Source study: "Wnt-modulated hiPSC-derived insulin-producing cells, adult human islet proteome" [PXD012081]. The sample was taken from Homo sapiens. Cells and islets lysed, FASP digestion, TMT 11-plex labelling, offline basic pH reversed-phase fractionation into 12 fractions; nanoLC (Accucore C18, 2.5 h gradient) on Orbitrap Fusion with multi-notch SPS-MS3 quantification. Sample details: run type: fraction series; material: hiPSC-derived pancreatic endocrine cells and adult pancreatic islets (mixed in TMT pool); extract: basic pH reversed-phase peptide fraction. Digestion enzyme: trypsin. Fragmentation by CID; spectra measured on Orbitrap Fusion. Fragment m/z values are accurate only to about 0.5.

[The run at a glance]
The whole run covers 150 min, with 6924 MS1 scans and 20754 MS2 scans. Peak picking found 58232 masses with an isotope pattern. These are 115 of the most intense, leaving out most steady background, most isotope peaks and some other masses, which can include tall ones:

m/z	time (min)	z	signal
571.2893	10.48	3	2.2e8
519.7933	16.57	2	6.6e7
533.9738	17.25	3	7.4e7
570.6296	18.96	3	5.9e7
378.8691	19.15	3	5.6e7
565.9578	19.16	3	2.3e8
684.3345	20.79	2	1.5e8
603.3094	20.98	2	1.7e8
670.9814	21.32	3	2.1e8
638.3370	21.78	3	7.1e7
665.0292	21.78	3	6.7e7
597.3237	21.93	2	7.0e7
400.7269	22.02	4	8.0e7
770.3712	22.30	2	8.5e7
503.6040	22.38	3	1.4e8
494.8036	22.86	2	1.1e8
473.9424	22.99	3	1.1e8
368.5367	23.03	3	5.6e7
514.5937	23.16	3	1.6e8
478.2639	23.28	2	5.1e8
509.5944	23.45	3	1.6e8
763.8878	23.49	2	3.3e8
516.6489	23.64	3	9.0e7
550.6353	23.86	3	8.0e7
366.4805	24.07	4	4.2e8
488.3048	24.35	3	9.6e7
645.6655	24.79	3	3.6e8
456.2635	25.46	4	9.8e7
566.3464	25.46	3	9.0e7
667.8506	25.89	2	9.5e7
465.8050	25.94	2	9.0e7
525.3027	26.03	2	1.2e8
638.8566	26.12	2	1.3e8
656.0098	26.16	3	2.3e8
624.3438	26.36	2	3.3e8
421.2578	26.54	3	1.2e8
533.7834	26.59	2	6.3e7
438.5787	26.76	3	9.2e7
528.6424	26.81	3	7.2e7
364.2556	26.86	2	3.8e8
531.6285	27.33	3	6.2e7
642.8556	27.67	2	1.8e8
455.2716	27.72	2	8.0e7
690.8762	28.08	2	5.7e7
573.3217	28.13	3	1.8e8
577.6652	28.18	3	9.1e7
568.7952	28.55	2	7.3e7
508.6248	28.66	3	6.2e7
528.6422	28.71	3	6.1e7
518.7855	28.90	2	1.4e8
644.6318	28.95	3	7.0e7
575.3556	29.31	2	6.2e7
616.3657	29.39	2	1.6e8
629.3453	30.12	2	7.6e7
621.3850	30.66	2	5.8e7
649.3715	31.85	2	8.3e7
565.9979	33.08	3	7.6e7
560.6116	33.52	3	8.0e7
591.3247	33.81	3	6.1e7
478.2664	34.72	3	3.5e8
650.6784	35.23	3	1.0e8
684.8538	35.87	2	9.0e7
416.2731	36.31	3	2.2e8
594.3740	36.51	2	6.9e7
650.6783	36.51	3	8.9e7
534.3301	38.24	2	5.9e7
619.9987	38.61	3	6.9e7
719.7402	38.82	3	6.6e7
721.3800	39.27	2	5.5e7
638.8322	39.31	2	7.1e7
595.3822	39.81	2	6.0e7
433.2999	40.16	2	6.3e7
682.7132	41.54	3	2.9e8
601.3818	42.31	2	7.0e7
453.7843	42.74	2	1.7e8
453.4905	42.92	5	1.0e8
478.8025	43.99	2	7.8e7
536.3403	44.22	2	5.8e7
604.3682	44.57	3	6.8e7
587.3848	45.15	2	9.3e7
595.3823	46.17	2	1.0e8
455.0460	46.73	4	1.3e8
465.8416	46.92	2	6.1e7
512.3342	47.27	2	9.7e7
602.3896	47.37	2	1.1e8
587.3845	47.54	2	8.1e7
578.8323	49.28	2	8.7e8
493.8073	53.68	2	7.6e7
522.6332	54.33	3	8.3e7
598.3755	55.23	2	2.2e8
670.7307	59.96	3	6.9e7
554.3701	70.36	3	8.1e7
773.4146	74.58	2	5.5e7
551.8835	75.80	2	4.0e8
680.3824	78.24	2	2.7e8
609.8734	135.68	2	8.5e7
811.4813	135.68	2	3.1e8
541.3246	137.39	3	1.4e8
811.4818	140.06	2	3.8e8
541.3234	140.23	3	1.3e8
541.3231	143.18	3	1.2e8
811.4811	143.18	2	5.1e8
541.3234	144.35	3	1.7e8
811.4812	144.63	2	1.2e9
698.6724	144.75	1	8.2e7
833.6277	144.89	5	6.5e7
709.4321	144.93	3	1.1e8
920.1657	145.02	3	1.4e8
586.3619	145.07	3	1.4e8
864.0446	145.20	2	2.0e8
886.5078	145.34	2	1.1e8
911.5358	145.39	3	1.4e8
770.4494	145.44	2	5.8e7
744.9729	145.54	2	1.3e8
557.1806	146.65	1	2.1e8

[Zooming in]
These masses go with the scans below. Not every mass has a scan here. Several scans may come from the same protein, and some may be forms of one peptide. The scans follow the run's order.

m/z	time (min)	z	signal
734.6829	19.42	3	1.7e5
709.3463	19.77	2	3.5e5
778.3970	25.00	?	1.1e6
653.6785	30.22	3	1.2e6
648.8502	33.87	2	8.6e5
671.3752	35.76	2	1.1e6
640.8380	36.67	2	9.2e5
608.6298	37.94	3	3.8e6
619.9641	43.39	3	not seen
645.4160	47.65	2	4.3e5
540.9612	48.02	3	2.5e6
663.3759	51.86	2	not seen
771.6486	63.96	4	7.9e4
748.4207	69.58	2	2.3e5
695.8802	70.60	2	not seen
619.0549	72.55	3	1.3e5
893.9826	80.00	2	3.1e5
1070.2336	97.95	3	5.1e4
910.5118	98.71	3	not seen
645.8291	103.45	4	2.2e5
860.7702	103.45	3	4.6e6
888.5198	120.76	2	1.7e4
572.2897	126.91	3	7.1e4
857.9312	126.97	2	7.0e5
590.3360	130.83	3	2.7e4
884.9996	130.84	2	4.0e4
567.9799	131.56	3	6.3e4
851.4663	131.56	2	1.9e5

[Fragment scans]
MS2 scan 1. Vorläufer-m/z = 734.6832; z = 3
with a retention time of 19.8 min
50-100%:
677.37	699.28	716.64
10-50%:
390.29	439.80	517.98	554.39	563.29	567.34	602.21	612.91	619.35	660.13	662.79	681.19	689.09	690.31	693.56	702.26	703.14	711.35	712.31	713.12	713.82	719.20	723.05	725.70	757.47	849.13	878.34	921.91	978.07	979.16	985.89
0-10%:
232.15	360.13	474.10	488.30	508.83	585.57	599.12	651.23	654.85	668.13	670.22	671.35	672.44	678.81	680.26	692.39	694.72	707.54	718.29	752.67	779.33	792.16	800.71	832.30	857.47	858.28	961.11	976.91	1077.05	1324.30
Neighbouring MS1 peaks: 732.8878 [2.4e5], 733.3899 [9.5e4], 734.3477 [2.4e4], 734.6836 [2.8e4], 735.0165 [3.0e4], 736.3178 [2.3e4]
Interpreted peaks: 360.13 is y3; 390.29 is b5 2+; 439.80 is b6 2+; 563.29 is b8 2+; 602.21 is y5; 612.91 is b9 2+; 619.35 is y10 2+; 651.23 is b4; 662.79 is y11 2+; 668.13 is b10-H2O 2+; 677.37 is b10 2+; 689.09 is y6; 712.31 is y12 2+; 757.47 is b11 2+; 779.33 is b5; 792.16 is b12-NH3 2+ or b12-H2O 2+; 800.71 is b12 2+; 849.13 is y7; 858.28 is b13 2+; 878.34 is b6; 921.91 is b14 2+; 976.91 is b15-H2O 2+; 978.07 is y8; 979.16 is y8 isotope; 985.89 is b15 2+; 1324.30 is y11
Putative IDs:
  (+229.16)-HGNIQVSC(+57.02)VEC(+57.02)SNQQGR	high, 99%

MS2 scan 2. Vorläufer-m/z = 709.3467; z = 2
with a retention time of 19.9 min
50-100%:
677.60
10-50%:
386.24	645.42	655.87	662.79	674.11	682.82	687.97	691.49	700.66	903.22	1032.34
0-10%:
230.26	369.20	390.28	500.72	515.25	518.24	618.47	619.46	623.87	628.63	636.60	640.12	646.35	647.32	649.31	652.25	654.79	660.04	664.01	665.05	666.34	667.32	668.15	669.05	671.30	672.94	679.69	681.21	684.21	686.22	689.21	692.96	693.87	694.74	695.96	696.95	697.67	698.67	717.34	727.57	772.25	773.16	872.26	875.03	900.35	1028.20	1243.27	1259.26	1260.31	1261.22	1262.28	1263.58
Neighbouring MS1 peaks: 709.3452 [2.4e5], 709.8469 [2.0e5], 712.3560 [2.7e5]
Interpreted peaks: 369.20 is y3-NH3; 386.24 is y3; 390.28 is b1; 515.25 is y4; 518.24 is b2; 684.21 is y5-NH3; 700.66 is parent-H2O 2+; 717.34 is b4; 772.25 is y6; 900.35 is y7; 903.22 is b5; 1032.34 is b6
Putative IDs:
  (+229.16)-C(+57.02)QQAWEPNR	high, 99%

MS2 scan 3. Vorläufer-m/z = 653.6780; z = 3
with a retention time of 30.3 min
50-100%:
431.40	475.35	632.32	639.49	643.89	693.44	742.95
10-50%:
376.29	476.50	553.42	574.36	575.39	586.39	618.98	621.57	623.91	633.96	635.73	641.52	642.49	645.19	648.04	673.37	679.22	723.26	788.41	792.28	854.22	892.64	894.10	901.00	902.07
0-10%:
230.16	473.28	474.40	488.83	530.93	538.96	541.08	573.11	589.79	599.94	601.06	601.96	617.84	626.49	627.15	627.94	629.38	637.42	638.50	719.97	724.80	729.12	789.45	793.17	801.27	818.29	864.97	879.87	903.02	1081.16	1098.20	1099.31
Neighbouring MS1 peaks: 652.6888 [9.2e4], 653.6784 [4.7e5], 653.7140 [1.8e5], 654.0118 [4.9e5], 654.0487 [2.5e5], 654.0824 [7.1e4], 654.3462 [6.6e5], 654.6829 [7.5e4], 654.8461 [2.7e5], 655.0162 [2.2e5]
Interpreted peaks: 376.29 is y1; 475.35 is y2; 476.50 is y2 isotope; 538.96 is y7 2+; 574.36 is y3; 575.39 is y3 isotope; 586.39 is b7 2+; 618.98 is y8 2+; 643.89 is b8 2+; 648.04 is parent-H2O 3+; 673.37 is y4; 693.44 is b9 2+; 723.26 is b4; 742.95 is b10 2+; 788.41 is y5; 789.45 is y5 isotope; 792.28 is b11 2+ or y11-H2O 2+; 801.27 is y11 2+
Putative IDs:
  (+229.16)-QHEVC(+57.02)C(+57.02)QDVVVK(+229.16)	high, 99%

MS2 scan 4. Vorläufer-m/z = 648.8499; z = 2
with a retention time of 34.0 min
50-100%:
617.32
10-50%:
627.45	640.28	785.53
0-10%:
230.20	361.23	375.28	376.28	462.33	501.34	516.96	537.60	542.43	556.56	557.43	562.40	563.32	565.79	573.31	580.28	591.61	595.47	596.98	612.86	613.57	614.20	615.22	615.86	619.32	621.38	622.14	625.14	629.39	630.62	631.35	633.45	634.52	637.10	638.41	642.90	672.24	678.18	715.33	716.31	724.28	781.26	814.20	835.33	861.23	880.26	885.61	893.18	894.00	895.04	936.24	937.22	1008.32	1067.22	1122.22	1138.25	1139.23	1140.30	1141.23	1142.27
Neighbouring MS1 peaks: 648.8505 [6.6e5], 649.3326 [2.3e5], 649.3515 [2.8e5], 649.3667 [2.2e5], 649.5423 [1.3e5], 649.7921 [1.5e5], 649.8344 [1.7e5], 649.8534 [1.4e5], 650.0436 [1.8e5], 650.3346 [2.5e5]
Interpreted peaks: 361.23 is b1; 573.31 is y6; 625.14 is b3; 724.28 is b4; 781.26 is b5; 835.33 is y8; 880.26 is b6; 936.24 is y9
Putative IDs:
  (+229.16)-MTYVGVGANR	high, 99%

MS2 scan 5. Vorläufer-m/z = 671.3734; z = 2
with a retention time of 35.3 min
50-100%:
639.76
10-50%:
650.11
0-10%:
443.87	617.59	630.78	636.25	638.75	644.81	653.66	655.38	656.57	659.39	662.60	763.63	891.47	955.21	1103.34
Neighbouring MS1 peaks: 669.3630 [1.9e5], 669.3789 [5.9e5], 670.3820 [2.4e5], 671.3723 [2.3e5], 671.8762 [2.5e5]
Interpreted peaks: 662.60 is parent-H2O 2+
Putative IDs:
  (+229.16)-TGTM(+15.99)YGVIVR	low, 60%

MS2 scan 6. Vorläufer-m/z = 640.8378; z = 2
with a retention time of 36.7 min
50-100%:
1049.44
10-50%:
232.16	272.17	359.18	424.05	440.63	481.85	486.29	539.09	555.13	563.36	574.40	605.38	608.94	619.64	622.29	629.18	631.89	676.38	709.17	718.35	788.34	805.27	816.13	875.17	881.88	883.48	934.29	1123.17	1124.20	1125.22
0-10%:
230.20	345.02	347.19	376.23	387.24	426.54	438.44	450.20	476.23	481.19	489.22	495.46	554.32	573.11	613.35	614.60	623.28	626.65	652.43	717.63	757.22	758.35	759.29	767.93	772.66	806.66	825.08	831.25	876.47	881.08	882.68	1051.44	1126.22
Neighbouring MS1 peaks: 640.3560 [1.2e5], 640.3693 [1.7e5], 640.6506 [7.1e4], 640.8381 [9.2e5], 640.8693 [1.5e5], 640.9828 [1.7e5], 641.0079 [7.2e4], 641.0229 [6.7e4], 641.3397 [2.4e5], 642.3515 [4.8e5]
Interpreted peaks: 232.16 is y2; 347.19 is y3; 450.20 is b2; 476.23 is y4; 563.36 is b3; 605.38 is y5; 631.89 is parent-H2O 2+; 676.38 is b4; 718.35 is y6; 805.27 is b5; 831.25 is y7; 1049.44 is b7
Putative IDs:
  (+229.16)-GYLLEEDGR	high, 99%

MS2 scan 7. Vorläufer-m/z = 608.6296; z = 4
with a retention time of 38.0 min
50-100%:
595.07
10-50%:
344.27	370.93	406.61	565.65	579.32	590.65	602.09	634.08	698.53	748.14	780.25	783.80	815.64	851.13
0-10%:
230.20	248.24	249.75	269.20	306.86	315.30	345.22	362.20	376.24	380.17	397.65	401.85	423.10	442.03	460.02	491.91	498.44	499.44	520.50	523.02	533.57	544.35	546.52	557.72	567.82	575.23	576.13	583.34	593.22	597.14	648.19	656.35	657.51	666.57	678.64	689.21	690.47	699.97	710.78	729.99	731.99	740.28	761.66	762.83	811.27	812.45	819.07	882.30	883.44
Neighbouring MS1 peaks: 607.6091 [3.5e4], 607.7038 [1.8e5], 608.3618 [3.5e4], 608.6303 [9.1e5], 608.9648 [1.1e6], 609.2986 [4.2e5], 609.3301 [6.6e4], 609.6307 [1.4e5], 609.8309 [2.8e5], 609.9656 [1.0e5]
Interpreted peaks: none made
Putative IDs: no confident match

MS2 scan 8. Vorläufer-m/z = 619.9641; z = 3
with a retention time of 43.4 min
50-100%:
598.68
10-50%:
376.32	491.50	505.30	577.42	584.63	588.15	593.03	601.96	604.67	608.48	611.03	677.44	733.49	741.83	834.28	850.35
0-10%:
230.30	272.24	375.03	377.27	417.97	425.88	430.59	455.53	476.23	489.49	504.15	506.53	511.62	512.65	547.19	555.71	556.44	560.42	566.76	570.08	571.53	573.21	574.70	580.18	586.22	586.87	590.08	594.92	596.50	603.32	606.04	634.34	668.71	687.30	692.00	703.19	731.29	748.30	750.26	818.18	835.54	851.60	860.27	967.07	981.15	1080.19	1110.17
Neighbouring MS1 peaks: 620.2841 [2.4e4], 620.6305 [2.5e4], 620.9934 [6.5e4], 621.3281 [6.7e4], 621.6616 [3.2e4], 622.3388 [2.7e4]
Interpreted peaks: 376.32 is y1; 377.27 is y1 isotope; 476.23 is b2; 491.50 is b6 2+; 505.30 is y2; 512.65 is y6 2+; 555.71 is b7 2+; 573.21 is b3; 577.42 is y7-H2O 2+; 586.22 is y7 2+; 634.34 is y3; 677.44 is b9 2+; 687.30 is b4; 692.00 is y9 2+; 741.83 is b10 2+; 748.30 is y4; 834.28 is b5
Putative IDs:
  (+229.16)-MDPNFM(+15.99)ENEEK(+229.16)	high, 99%

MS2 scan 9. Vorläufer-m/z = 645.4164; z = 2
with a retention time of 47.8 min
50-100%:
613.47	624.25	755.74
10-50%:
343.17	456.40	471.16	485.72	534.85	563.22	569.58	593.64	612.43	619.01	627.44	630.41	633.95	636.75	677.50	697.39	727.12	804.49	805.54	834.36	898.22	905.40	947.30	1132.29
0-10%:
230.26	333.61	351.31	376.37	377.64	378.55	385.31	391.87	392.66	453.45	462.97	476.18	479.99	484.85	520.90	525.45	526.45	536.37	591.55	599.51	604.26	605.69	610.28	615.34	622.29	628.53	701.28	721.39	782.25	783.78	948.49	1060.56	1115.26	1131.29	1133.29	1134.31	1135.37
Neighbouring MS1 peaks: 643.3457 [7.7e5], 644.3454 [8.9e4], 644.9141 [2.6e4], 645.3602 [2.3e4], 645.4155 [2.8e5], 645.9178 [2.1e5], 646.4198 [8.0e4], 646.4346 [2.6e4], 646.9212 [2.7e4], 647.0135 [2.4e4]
Interpreted peaks: 343.17 is b1; 385.31 is y3; 456.40 is b2 or y4; 569.58 is b3; 636.75 is parent-H2O 2+; 697.39 is b4; 721.39 is y6; 834.36 is y7 or b5; 905.40 is b6; 947.30 is y8; 948.49 is y8 isotope
Putative IDs:
  (+229.16)-LLLQHAPLR	fairly high, 90%

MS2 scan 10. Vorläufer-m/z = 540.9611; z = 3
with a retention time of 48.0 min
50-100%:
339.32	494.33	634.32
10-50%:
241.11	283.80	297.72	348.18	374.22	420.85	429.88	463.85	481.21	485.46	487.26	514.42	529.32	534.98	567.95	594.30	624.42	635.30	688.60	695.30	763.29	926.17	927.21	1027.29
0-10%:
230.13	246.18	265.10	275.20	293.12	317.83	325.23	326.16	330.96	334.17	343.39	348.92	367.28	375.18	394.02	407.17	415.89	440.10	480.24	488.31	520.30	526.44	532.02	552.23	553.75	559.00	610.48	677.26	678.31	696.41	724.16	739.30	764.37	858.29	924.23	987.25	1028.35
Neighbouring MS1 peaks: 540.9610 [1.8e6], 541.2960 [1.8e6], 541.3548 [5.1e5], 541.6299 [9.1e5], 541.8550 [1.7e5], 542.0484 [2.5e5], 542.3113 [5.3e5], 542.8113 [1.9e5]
Interpreted peaks: 241.11 is b2 2+; 246.18 is y2; 297.72 is b3 2+; 317.83 is y5 2+; 339.32 is a1 or b4-H2O 2+; 348.18 is b4 2+; 367.28 is b1; 374.22 is y3; 375.18 is y3 isotope; 420.85 is b5-H2O 2+; 429.88 is b5 2+; 463.85 is y7 2+; 481.21 is b2; 487.26 is y4; 488.31 is y4 isotope; 494.33 is b6 2+; 514.42 is y8 2+; 534.98 is parent-H2O 3+; 567.95 is b7 2+; 594.30 is b3; 624.42 is b8 2+; 634.32 is y5; 635.30 is y5 isotope; 677.26 is b4-H2O; 688.60 is b9 2+; 695.30 is b4; 696.41 is b4 isotope; 763.29 is y6; 764.37 is y6 isotope; 858.29 is b5
Putative IDs:
  (+229.16)-HNLTYEFLQAR	high, 99%

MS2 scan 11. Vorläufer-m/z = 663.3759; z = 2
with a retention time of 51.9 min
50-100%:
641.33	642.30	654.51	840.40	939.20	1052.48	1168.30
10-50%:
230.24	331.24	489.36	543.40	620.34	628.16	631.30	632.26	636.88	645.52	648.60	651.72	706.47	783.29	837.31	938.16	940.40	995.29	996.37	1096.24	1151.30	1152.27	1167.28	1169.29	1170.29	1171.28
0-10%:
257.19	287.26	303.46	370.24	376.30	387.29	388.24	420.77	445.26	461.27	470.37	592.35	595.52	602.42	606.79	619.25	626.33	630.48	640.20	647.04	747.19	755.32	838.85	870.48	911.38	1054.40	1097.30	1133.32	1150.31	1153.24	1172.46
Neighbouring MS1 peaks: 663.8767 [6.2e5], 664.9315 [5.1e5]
Interpreted peaks: 257.19 is y2-NH3; 331.24 is b1; 387.29 is y3; 388.24 is b2; 461.27 is a3; 489.36 is b3 or y9-H2O 2+; 543.40 is y5; 592.35 is a4; 602.42 is b4-H2O; 620.34 is b4; 654.51 is parent-H2O 2+; 706.47 is y6; 755.32 is a5; 783.29 is b5; 837.31 is y7; 840.40 is b6; 911.38 is a7; 939.20 is b7; 995.29 is y9; 996.37 is y9 isotope; 1052.48 is b8; 1151.30 is b9; 1152.27 is b9 isotope
Putative IDs:
  (+229.16)-TGTMYGVIVR	high, 99%

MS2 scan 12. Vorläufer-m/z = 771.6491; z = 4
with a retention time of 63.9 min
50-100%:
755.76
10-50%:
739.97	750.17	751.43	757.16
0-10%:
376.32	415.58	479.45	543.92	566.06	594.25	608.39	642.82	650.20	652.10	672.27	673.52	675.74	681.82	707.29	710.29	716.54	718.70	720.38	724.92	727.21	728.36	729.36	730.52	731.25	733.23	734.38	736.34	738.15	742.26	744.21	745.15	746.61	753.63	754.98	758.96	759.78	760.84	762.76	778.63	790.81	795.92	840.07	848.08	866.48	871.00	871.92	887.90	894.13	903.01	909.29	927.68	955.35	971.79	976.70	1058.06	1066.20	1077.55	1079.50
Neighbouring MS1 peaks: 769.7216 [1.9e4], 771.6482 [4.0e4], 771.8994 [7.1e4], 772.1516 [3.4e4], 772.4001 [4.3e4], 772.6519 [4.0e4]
Interpreted peaks: 479.45 is b4 2+; 543.92 is b5 2+; 608.39 is b6 2+; 650.20 is y5; 739.97 is b14 3+; 751.43 is y6; 866.48 is y7
Putative IDs:
  (+229.16)-EK(+229.16)LQEEM(+15.99)LQREEAEN(+0.98)TLQSFR	high, 98%

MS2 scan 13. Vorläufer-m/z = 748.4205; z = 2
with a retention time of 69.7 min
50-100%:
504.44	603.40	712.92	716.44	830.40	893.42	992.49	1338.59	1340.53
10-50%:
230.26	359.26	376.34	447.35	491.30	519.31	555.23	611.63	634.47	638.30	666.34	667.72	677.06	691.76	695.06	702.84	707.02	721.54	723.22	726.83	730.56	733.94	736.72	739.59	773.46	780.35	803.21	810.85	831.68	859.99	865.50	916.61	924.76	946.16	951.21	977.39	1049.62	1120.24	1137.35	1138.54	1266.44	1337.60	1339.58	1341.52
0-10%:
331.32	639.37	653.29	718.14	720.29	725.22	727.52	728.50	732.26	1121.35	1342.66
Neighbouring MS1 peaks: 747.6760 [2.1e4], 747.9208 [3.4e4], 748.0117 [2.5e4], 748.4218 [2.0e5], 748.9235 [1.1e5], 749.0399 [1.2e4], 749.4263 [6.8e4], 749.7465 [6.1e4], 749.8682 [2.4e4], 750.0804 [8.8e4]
Interpreted peaks: 331.32 is a1; 359.26 is b1; 376.34 is y1; 447.35 is y2; 491.30 is a2; 504.44 is y3; 519.31 is b2; 603.40 is y4; 638.30 is a3; 666.34 is b3; 716.44 is y5; 723.22 is b4; 739.59 is parent-H2O 2+; 773.46 is y6; 780.35 is b5; 830.40 is y7; 893.42 is b6; 977.39 is y8; 992.49 is b7; 1049.62 is b8; 1137.35 is y9; 1138.54 is y9 isotope
Putative IDs:
  (+229.16)-EC(+57.02)FGGIVGAK(+229.16)	high, 99%

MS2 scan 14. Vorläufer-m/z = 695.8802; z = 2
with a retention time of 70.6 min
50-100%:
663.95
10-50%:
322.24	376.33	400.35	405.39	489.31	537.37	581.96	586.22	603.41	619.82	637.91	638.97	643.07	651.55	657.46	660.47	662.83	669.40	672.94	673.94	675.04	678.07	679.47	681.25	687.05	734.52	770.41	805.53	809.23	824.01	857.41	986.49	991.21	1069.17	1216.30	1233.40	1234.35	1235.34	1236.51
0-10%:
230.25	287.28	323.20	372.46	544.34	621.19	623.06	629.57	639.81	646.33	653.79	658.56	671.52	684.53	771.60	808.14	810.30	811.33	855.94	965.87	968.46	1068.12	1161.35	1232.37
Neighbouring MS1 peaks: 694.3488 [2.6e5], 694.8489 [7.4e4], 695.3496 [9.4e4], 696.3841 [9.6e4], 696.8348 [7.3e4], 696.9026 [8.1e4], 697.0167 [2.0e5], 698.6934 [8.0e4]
Interpreted peaks: 287.28 is b1; 400.35 is b2; 405.39 is y3; 586.22 is b3; 621.19 is y5; 629.57 is a4; 657.46 is b4; 658.56 is b4 isotope; 687.05 is parent-H2O 2+; 734.52 is y6; 770.41 is b5; 771.60 is b5 isotope; 805.53 is y7; 857.41 is b6; 968.46 is b7-H2O; 986.49 is b7; 991.21 is y8
Putative IDs:
  (+229.16)-GLWAISETER	high, 99%

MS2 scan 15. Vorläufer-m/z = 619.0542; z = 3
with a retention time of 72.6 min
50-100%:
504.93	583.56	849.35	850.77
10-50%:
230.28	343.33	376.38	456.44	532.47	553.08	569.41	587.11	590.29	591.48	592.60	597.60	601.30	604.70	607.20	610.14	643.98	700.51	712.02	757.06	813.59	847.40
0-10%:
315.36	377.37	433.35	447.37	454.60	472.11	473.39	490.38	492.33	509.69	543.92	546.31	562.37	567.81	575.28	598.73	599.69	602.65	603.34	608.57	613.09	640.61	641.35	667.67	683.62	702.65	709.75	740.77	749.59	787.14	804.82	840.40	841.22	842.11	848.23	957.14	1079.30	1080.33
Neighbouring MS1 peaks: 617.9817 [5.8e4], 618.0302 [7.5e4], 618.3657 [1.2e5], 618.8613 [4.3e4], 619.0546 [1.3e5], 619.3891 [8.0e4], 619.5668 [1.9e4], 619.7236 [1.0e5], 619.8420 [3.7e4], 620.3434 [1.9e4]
Interpreted peaks: 315.36 is a1; 343.33 is b1; 376.38 is y1; 377.37 is y1 isotope; 456.44 is b2; 504.93 is y5 2+; 553.08 is b8-H2O 2+; 569.41 is b3; 643.98 is y7 2+; 700.51 is y8 2+; 740.77 is b9 2+; 757.06 is y9 2+; 847.40 is b5; 848.23 is b5 isotope
Putative IDs:
  (+229.16)-IILYDTSSK(+229.16)K(+229.16)	high, 99%

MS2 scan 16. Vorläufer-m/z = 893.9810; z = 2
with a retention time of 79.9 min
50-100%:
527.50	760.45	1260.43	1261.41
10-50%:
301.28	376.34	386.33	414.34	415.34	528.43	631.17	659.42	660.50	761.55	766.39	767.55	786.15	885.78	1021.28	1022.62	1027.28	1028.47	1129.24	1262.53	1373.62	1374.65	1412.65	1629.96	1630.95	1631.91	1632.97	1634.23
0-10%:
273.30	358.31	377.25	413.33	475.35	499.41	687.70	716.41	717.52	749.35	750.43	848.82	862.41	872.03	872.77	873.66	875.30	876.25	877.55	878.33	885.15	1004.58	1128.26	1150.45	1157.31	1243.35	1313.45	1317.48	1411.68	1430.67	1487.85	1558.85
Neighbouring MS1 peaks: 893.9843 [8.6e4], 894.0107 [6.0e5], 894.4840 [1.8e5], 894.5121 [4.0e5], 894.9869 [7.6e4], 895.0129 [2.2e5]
Interpreted peaks: 376.34 is y1; 377.25 is y1 isotope; 475.35 is y2; 631.17 is b3; 749.35 is y4-NH3; 760.45 is b4-H2O; 766.39 is y4; 885.15 is parent-H2O 2+; 1021.28 is b6; 1411.68 is b9; 1412.65 is y9-NH3
Putative IDs:
  (+229.16)-QLC(+57.02)FQDQYVK(+229.16)	high, 99%

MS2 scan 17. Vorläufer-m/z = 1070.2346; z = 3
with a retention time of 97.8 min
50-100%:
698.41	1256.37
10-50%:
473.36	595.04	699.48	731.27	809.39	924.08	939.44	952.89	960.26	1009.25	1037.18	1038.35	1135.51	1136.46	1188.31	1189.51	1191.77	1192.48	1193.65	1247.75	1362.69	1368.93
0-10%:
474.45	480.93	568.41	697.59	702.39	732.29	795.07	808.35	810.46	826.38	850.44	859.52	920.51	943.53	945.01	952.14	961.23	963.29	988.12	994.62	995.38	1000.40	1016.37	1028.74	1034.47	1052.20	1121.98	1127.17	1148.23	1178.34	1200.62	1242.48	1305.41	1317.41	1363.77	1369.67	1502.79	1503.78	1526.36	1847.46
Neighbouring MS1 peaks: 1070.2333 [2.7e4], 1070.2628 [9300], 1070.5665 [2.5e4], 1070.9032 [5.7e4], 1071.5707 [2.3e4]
Interpreted peaks: 473.36 is y2; 474.45 is y2 isotope; 568.41 is y8 2+; 595.04 is b8 2+; 698.41 is y4; 699.48 is y4 isotope; 702.39 is b10 2+; 731.27 is b4; 732.29 is b4 isotope; 808.35 is y5-H2O; 809.39 is y5-NH3; 826.38 is y5; 850.44 is b13-H2O 2+; 859.52 is b13 2+; 924.08 is b14 2+; 939.44 is y6; 952.89 is b15 2+; 960.26 is b6; 961.23 is b6 isotope; 1009.25 is b16 2+; 1037.18 is b17 2+; 1038.35 is y7; 1135.51 is y8 or b19 2+; 1188.31 is b8; 1191.77 is b20 2+; 1192.48 is y9; 1193.65 is y9 isotope; 1256.37 is b21 2+; 1362.69 is y11; 1363.77 is y11 isotope; 1368.93 is b23 2+; 1502.79 is b11; 1503.78 is b11 isotope
Putative IDs:
  (+229.16)-TREDNDLDSQVSQEGLGPVLQPQPK(+229.16)	high, 99%

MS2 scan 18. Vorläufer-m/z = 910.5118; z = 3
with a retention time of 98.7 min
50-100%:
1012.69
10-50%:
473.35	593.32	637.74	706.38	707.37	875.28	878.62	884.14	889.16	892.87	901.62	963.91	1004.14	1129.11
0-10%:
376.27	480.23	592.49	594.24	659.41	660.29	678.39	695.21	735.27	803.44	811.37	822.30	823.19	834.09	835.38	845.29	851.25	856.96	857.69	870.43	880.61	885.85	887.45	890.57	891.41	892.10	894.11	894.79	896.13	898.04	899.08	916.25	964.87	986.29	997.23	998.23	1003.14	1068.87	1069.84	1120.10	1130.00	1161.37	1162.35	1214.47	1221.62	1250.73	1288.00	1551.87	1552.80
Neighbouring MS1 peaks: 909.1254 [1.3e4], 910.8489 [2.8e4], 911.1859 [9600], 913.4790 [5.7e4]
Interpreted peaks: 376.27 is y1; 473.35 is y2; 480.23 is b2; 593.32 is b3; 594.24 is b3 isotope; 678.39 is a4; 706.38 is b4; 707.37 is b4 isotope; 963.91 is y13 2+ or b13 2+; 1012.69 is y14 2+; 1120.10 is b16-H2O 2+; 1129.11 is b16 2+
Putative IDs:
  (+229.16)-SYLLPPPQTDDK(+229.16)INSEPK(+229.16)	high, 99%

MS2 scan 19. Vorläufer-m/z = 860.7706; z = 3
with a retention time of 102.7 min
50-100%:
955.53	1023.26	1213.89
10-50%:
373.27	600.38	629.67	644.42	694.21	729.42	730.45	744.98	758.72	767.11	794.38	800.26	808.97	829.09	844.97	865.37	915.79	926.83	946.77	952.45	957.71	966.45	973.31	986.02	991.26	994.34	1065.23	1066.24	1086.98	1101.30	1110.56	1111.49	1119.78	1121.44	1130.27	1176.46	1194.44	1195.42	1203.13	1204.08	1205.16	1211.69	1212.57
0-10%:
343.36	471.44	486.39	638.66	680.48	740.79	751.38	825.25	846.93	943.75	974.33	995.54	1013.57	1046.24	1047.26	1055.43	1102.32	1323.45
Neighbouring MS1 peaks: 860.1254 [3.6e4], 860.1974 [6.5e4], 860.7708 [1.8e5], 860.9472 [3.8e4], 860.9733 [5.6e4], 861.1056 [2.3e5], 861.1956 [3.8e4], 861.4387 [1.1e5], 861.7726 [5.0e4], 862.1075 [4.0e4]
Interpreted peaks: 343.36 is b1; 471.44 is b2; 600.38 is b3; 629.67 is b8 2+; 694.21 is b9 2+; 729.42 is b4; 730.45 is b4 isotope; 751.38 is y6; 758.72 is b10 2+; 794.38 is b11 2+; 865.37 is y7; 915.79 is b13 2+; 926.83 is y15 2+; 955.53 is b6-H2O; 966.45 is b14 2+; 991.26 is y16 2+; 994.34 is y8; 1013.57 is b15-H2O 2+; 1055.43 is y17 2+; 1086.98 is b16 2+; 1119.78 is y18 2+; 1130.27 is b17 2+; 1194.44 is y10; 1195.42 is y10 isotope; 1204.08 is b18 2+; 1323.45 is y11
Putative IDs:
  (+229.16)-LQEEMLQREEAENTLQSFR	high, 99%

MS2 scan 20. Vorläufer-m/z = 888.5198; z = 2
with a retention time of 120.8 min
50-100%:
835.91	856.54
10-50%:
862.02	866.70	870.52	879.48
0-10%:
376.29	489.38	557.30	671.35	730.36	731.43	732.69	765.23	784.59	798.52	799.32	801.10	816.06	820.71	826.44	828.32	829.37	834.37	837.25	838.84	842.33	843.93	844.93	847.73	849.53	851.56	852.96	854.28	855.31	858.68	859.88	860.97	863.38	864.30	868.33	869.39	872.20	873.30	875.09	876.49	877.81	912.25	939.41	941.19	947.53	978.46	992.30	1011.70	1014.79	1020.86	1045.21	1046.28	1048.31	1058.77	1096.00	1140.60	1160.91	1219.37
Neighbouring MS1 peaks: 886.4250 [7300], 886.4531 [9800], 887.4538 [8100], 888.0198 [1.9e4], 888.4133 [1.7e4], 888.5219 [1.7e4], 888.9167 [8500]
Interpreted peaks: 376.29 is y1; 489.38 is y2; 557.30 is b3; 671.35 is b4; 784.59 is b5; 879.48 is parent-H2O 2+; 1011.70 is b7; 1140.60 is b8
Putative IDs:
  (+229.16)-DIVNLQVEM(+15.99)IK(+229.16)	fairly high, 90%

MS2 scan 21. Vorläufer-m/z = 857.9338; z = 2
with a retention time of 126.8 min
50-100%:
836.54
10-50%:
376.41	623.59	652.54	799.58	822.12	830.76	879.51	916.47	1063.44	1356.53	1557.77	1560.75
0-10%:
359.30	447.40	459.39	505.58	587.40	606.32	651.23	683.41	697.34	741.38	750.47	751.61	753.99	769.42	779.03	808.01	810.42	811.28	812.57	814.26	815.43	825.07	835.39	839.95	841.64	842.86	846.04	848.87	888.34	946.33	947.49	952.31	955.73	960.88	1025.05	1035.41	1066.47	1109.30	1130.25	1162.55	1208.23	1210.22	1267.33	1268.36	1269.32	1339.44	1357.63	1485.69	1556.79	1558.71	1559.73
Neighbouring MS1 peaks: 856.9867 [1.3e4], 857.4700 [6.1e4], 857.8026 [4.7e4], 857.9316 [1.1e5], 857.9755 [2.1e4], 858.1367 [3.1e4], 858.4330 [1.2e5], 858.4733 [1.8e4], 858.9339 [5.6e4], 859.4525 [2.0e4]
Interpreted peaks: 376.41 is y1; 606.32 is b3; 652.54 is y3; 741.38 is a4; 769.42 is b4; 799.58 is y4; 916.47 is b5; 946.33 is y5; 947.49 is y5 isotope; 1063.44 is b6; 1339.44 is b8; 1356.53 is y8; 1357.63 is y8 isotope
Putative IDs:
  (+229.16)-ESC(+57.02)YFFFEK(+229.16)	high, 99%

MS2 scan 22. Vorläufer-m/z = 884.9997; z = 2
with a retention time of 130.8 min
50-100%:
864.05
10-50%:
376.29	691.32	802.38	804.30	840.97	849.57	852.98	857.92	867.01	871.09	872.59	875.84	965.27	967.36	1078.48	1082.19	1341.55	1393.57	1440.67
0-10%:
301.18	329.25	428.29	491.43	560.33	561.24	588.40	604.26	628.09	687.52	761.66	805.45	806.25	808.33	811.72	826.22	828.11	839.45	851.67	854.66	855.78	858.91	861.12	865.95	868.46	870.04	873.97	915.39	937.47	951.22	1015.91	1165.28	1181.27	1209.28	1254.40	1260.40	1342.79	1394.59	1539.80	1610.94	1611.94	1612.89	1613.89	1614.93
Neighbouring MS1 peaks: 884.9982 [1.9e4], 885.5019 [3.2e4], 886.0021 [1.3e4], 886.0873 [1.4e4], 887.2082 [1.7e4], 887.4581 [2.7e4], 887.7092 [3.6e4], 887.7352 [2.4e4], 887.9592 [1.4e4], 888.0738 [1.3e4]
Interpreted peaks: 301.18 is a1; 329.25 is b1; 376.29 is y1; 428.29 is b2; 491.43 is y2; 560.33 is a3; 588.40 is b3; 604.26 is y3; 691.32 is y4; 802.38 is b5; 804.30 is y5; 805.45 is y5 isotope; 875.84 is parent-H2O 2+; 937.47 is a6; 965.27 is b6; 967.36 is y6; 1078.48 is b7; 1082.19 is y7; 1341.55 is y9; 1393.57 is b10; 1394.59 is b10 isotope; 1440.67 is y10
Putative IDs:
  (+229.16)-VVC(+57.02)VDYISLDK(+229.16)	high, 99%

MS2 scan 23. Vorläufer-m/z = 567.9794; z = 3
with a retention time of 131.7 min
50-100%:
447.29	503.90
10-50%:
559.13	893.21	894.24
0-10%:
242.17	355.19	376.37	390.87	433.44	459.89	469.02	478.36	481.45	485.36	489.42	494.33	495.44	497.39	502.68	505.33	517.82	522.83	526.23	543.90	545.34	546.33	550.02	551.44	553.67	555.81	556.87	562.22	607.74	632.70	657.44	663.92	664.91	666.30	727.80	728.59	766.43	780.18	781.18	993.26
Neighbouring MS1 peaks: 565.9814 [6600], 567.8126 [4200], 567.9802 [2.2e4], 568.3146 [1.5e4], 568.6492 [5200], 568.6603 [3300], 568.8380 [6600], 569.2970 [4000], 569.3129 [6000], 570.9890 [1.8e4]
Interpreted peaks: 355.19 is y3 2+; 497.39 is b7 2+; 559.13 is b3; 993.26 is b7
Putative IDs:
  (+229.16)-EAEYTLGFWK(+229.16)	fairly high, 90%

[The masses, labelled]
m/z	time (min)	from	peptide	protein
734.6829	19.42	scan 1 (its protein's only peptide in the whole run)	(+229.16)-HGNIQVSC(+57.02)VEC(+57.02)SNQQGR	DMXL2 (rests on one peptide)
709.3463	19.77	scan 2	(+229.16)-C(+57.02)QQAWEPNR	PLXNA2
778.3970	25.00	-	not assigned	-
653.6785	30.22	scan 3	(+229.16)-QHEVC(+57.02)C(+57.02)QDVVVK(+229.16)	SHPRH
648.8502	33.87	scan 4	(+229.16)-MTYVGVGANR	ALS2
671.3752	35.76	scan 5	(+229.16)-TGTM(+15.99)YGVIVR (uncertain)	PLXNA2, if the peptide is right
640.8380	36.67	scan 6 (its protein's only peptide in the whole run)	(+229.16)-GYLLEEDGR	FBN3 (rests on one peptide)
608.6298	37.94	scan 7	not assigned	-
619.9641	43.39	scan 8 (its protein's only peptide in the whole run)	(+229.16)-MDPNFM(+15.99)ENEEK(+229.16)	CWC22 (rests on one peptide)
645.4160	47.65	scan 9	(+229.16)-LLLQHAPLR	TEX10
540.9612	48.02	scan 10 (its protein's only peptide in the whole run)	(+229.16)-HNLTYEFLQAR	CLCN6 (rests on one peptide)
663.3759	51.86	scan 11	(+229.16)-TGTMYGVIVR	PLXNA2
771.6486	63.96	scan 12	(+229.16)-EK(+229.16)LQEEM(+15.99)LQREEAEN(+0.98)TLQSFR	VIM
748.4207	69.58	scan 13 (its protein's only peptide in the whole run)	(+229.16)-EC(+57.02)FGGIVGAK(+229.16)	CACHD1 (rests on one peptide)
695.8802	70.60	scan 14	(+229.16)-GLWAISETER	SHPRH
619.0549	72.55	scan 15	(+229.16)-IILYDTSSK(+229.16)K(+229.16)	NEDD1
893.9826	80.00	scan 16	(+229.16)-QLC(+57.02)FQDQYVK(+229.16)	GEMIN5
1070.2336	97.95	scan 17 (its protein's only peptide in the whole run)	(+229.16)-TREDNDLDSQVSQEGLGPVLQPQPK(+229.16)	HAX1 (rests on one peptide)
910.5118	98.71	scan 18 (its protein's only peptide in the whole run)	(+229.16)-SYLLPPPQTDDK(+229.16)INSEPK(+229.16)	MTMR10 (rests on one peptide)
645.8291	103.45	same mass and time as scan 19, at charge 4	(+229.16)-LQEEMLQREEAENTLQSFR	VIM
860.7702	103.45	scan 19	(+229.16)-LQEEMLQREEAENTLQSFR	VIM
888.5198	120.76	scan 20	(+229.16)-DIVNLQVEM(+15.99)IK(+229.16)	NEDD1
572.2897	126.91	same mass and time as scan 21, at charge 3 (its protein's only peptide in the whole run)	(+229.16)-ESC(+57.02)YFFFEK(+229.16)	XRCC4 (rests on one peptide)
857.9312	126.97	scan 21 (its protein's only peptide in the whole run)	(+229.16)-ESC(+57.02)YFFFEK(+229.16)	XRCC4 (rests on one peptide)
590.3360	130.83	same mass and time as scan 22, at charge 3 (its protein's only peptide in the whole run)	(+229.16)-VVC(+57.02)VDYISLDK(+229.16)	ARID4B (rests on one peptide)
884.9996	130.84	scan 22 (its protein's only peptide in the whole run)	(+229.16)-VVC(+57.02)VDYISLDK(+229.16)	ARID4B (rests on one peptide)
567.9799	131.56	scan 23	(+229.16)-EAEYTLGFWK(+229.16)	ALS2
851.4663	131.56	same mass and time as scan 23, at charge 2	(+229.16)-EAEYTLGFWK(+229.16)	ALS2

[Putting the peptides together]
- Scans 2 and 11: 2 peptides of Plexin-A2 (PLXNA2, O75051). These scans cover residues 165-174 and 543-551 of its 1894 residues. Scan 5 may belong here too.
- Scans 3 and 14: 2 peptides of E3 ubiquitin-protein ligase SHPRH (SHPRH, Q149N8). These scans cover residues 937-948 and 1290-1299 of its 1683 residues.
- Scans 4 and 23: 2 peptides of Alsin (ALS2, Q96Q42). These scans cover residues 888-897 and 1396-1405 of its 1657 residues.
- Scans 12 and 19: 2 peptides of Vimentin (VIM, P08670). These scans cover residues 187-207 of its 466 residues.
- Scans 15 and 20: 2 peptides of Protein NEDD1 (NEDD1, Q8NHV4). These scans cover residues 231-240 and 610-620 of its 660 residues.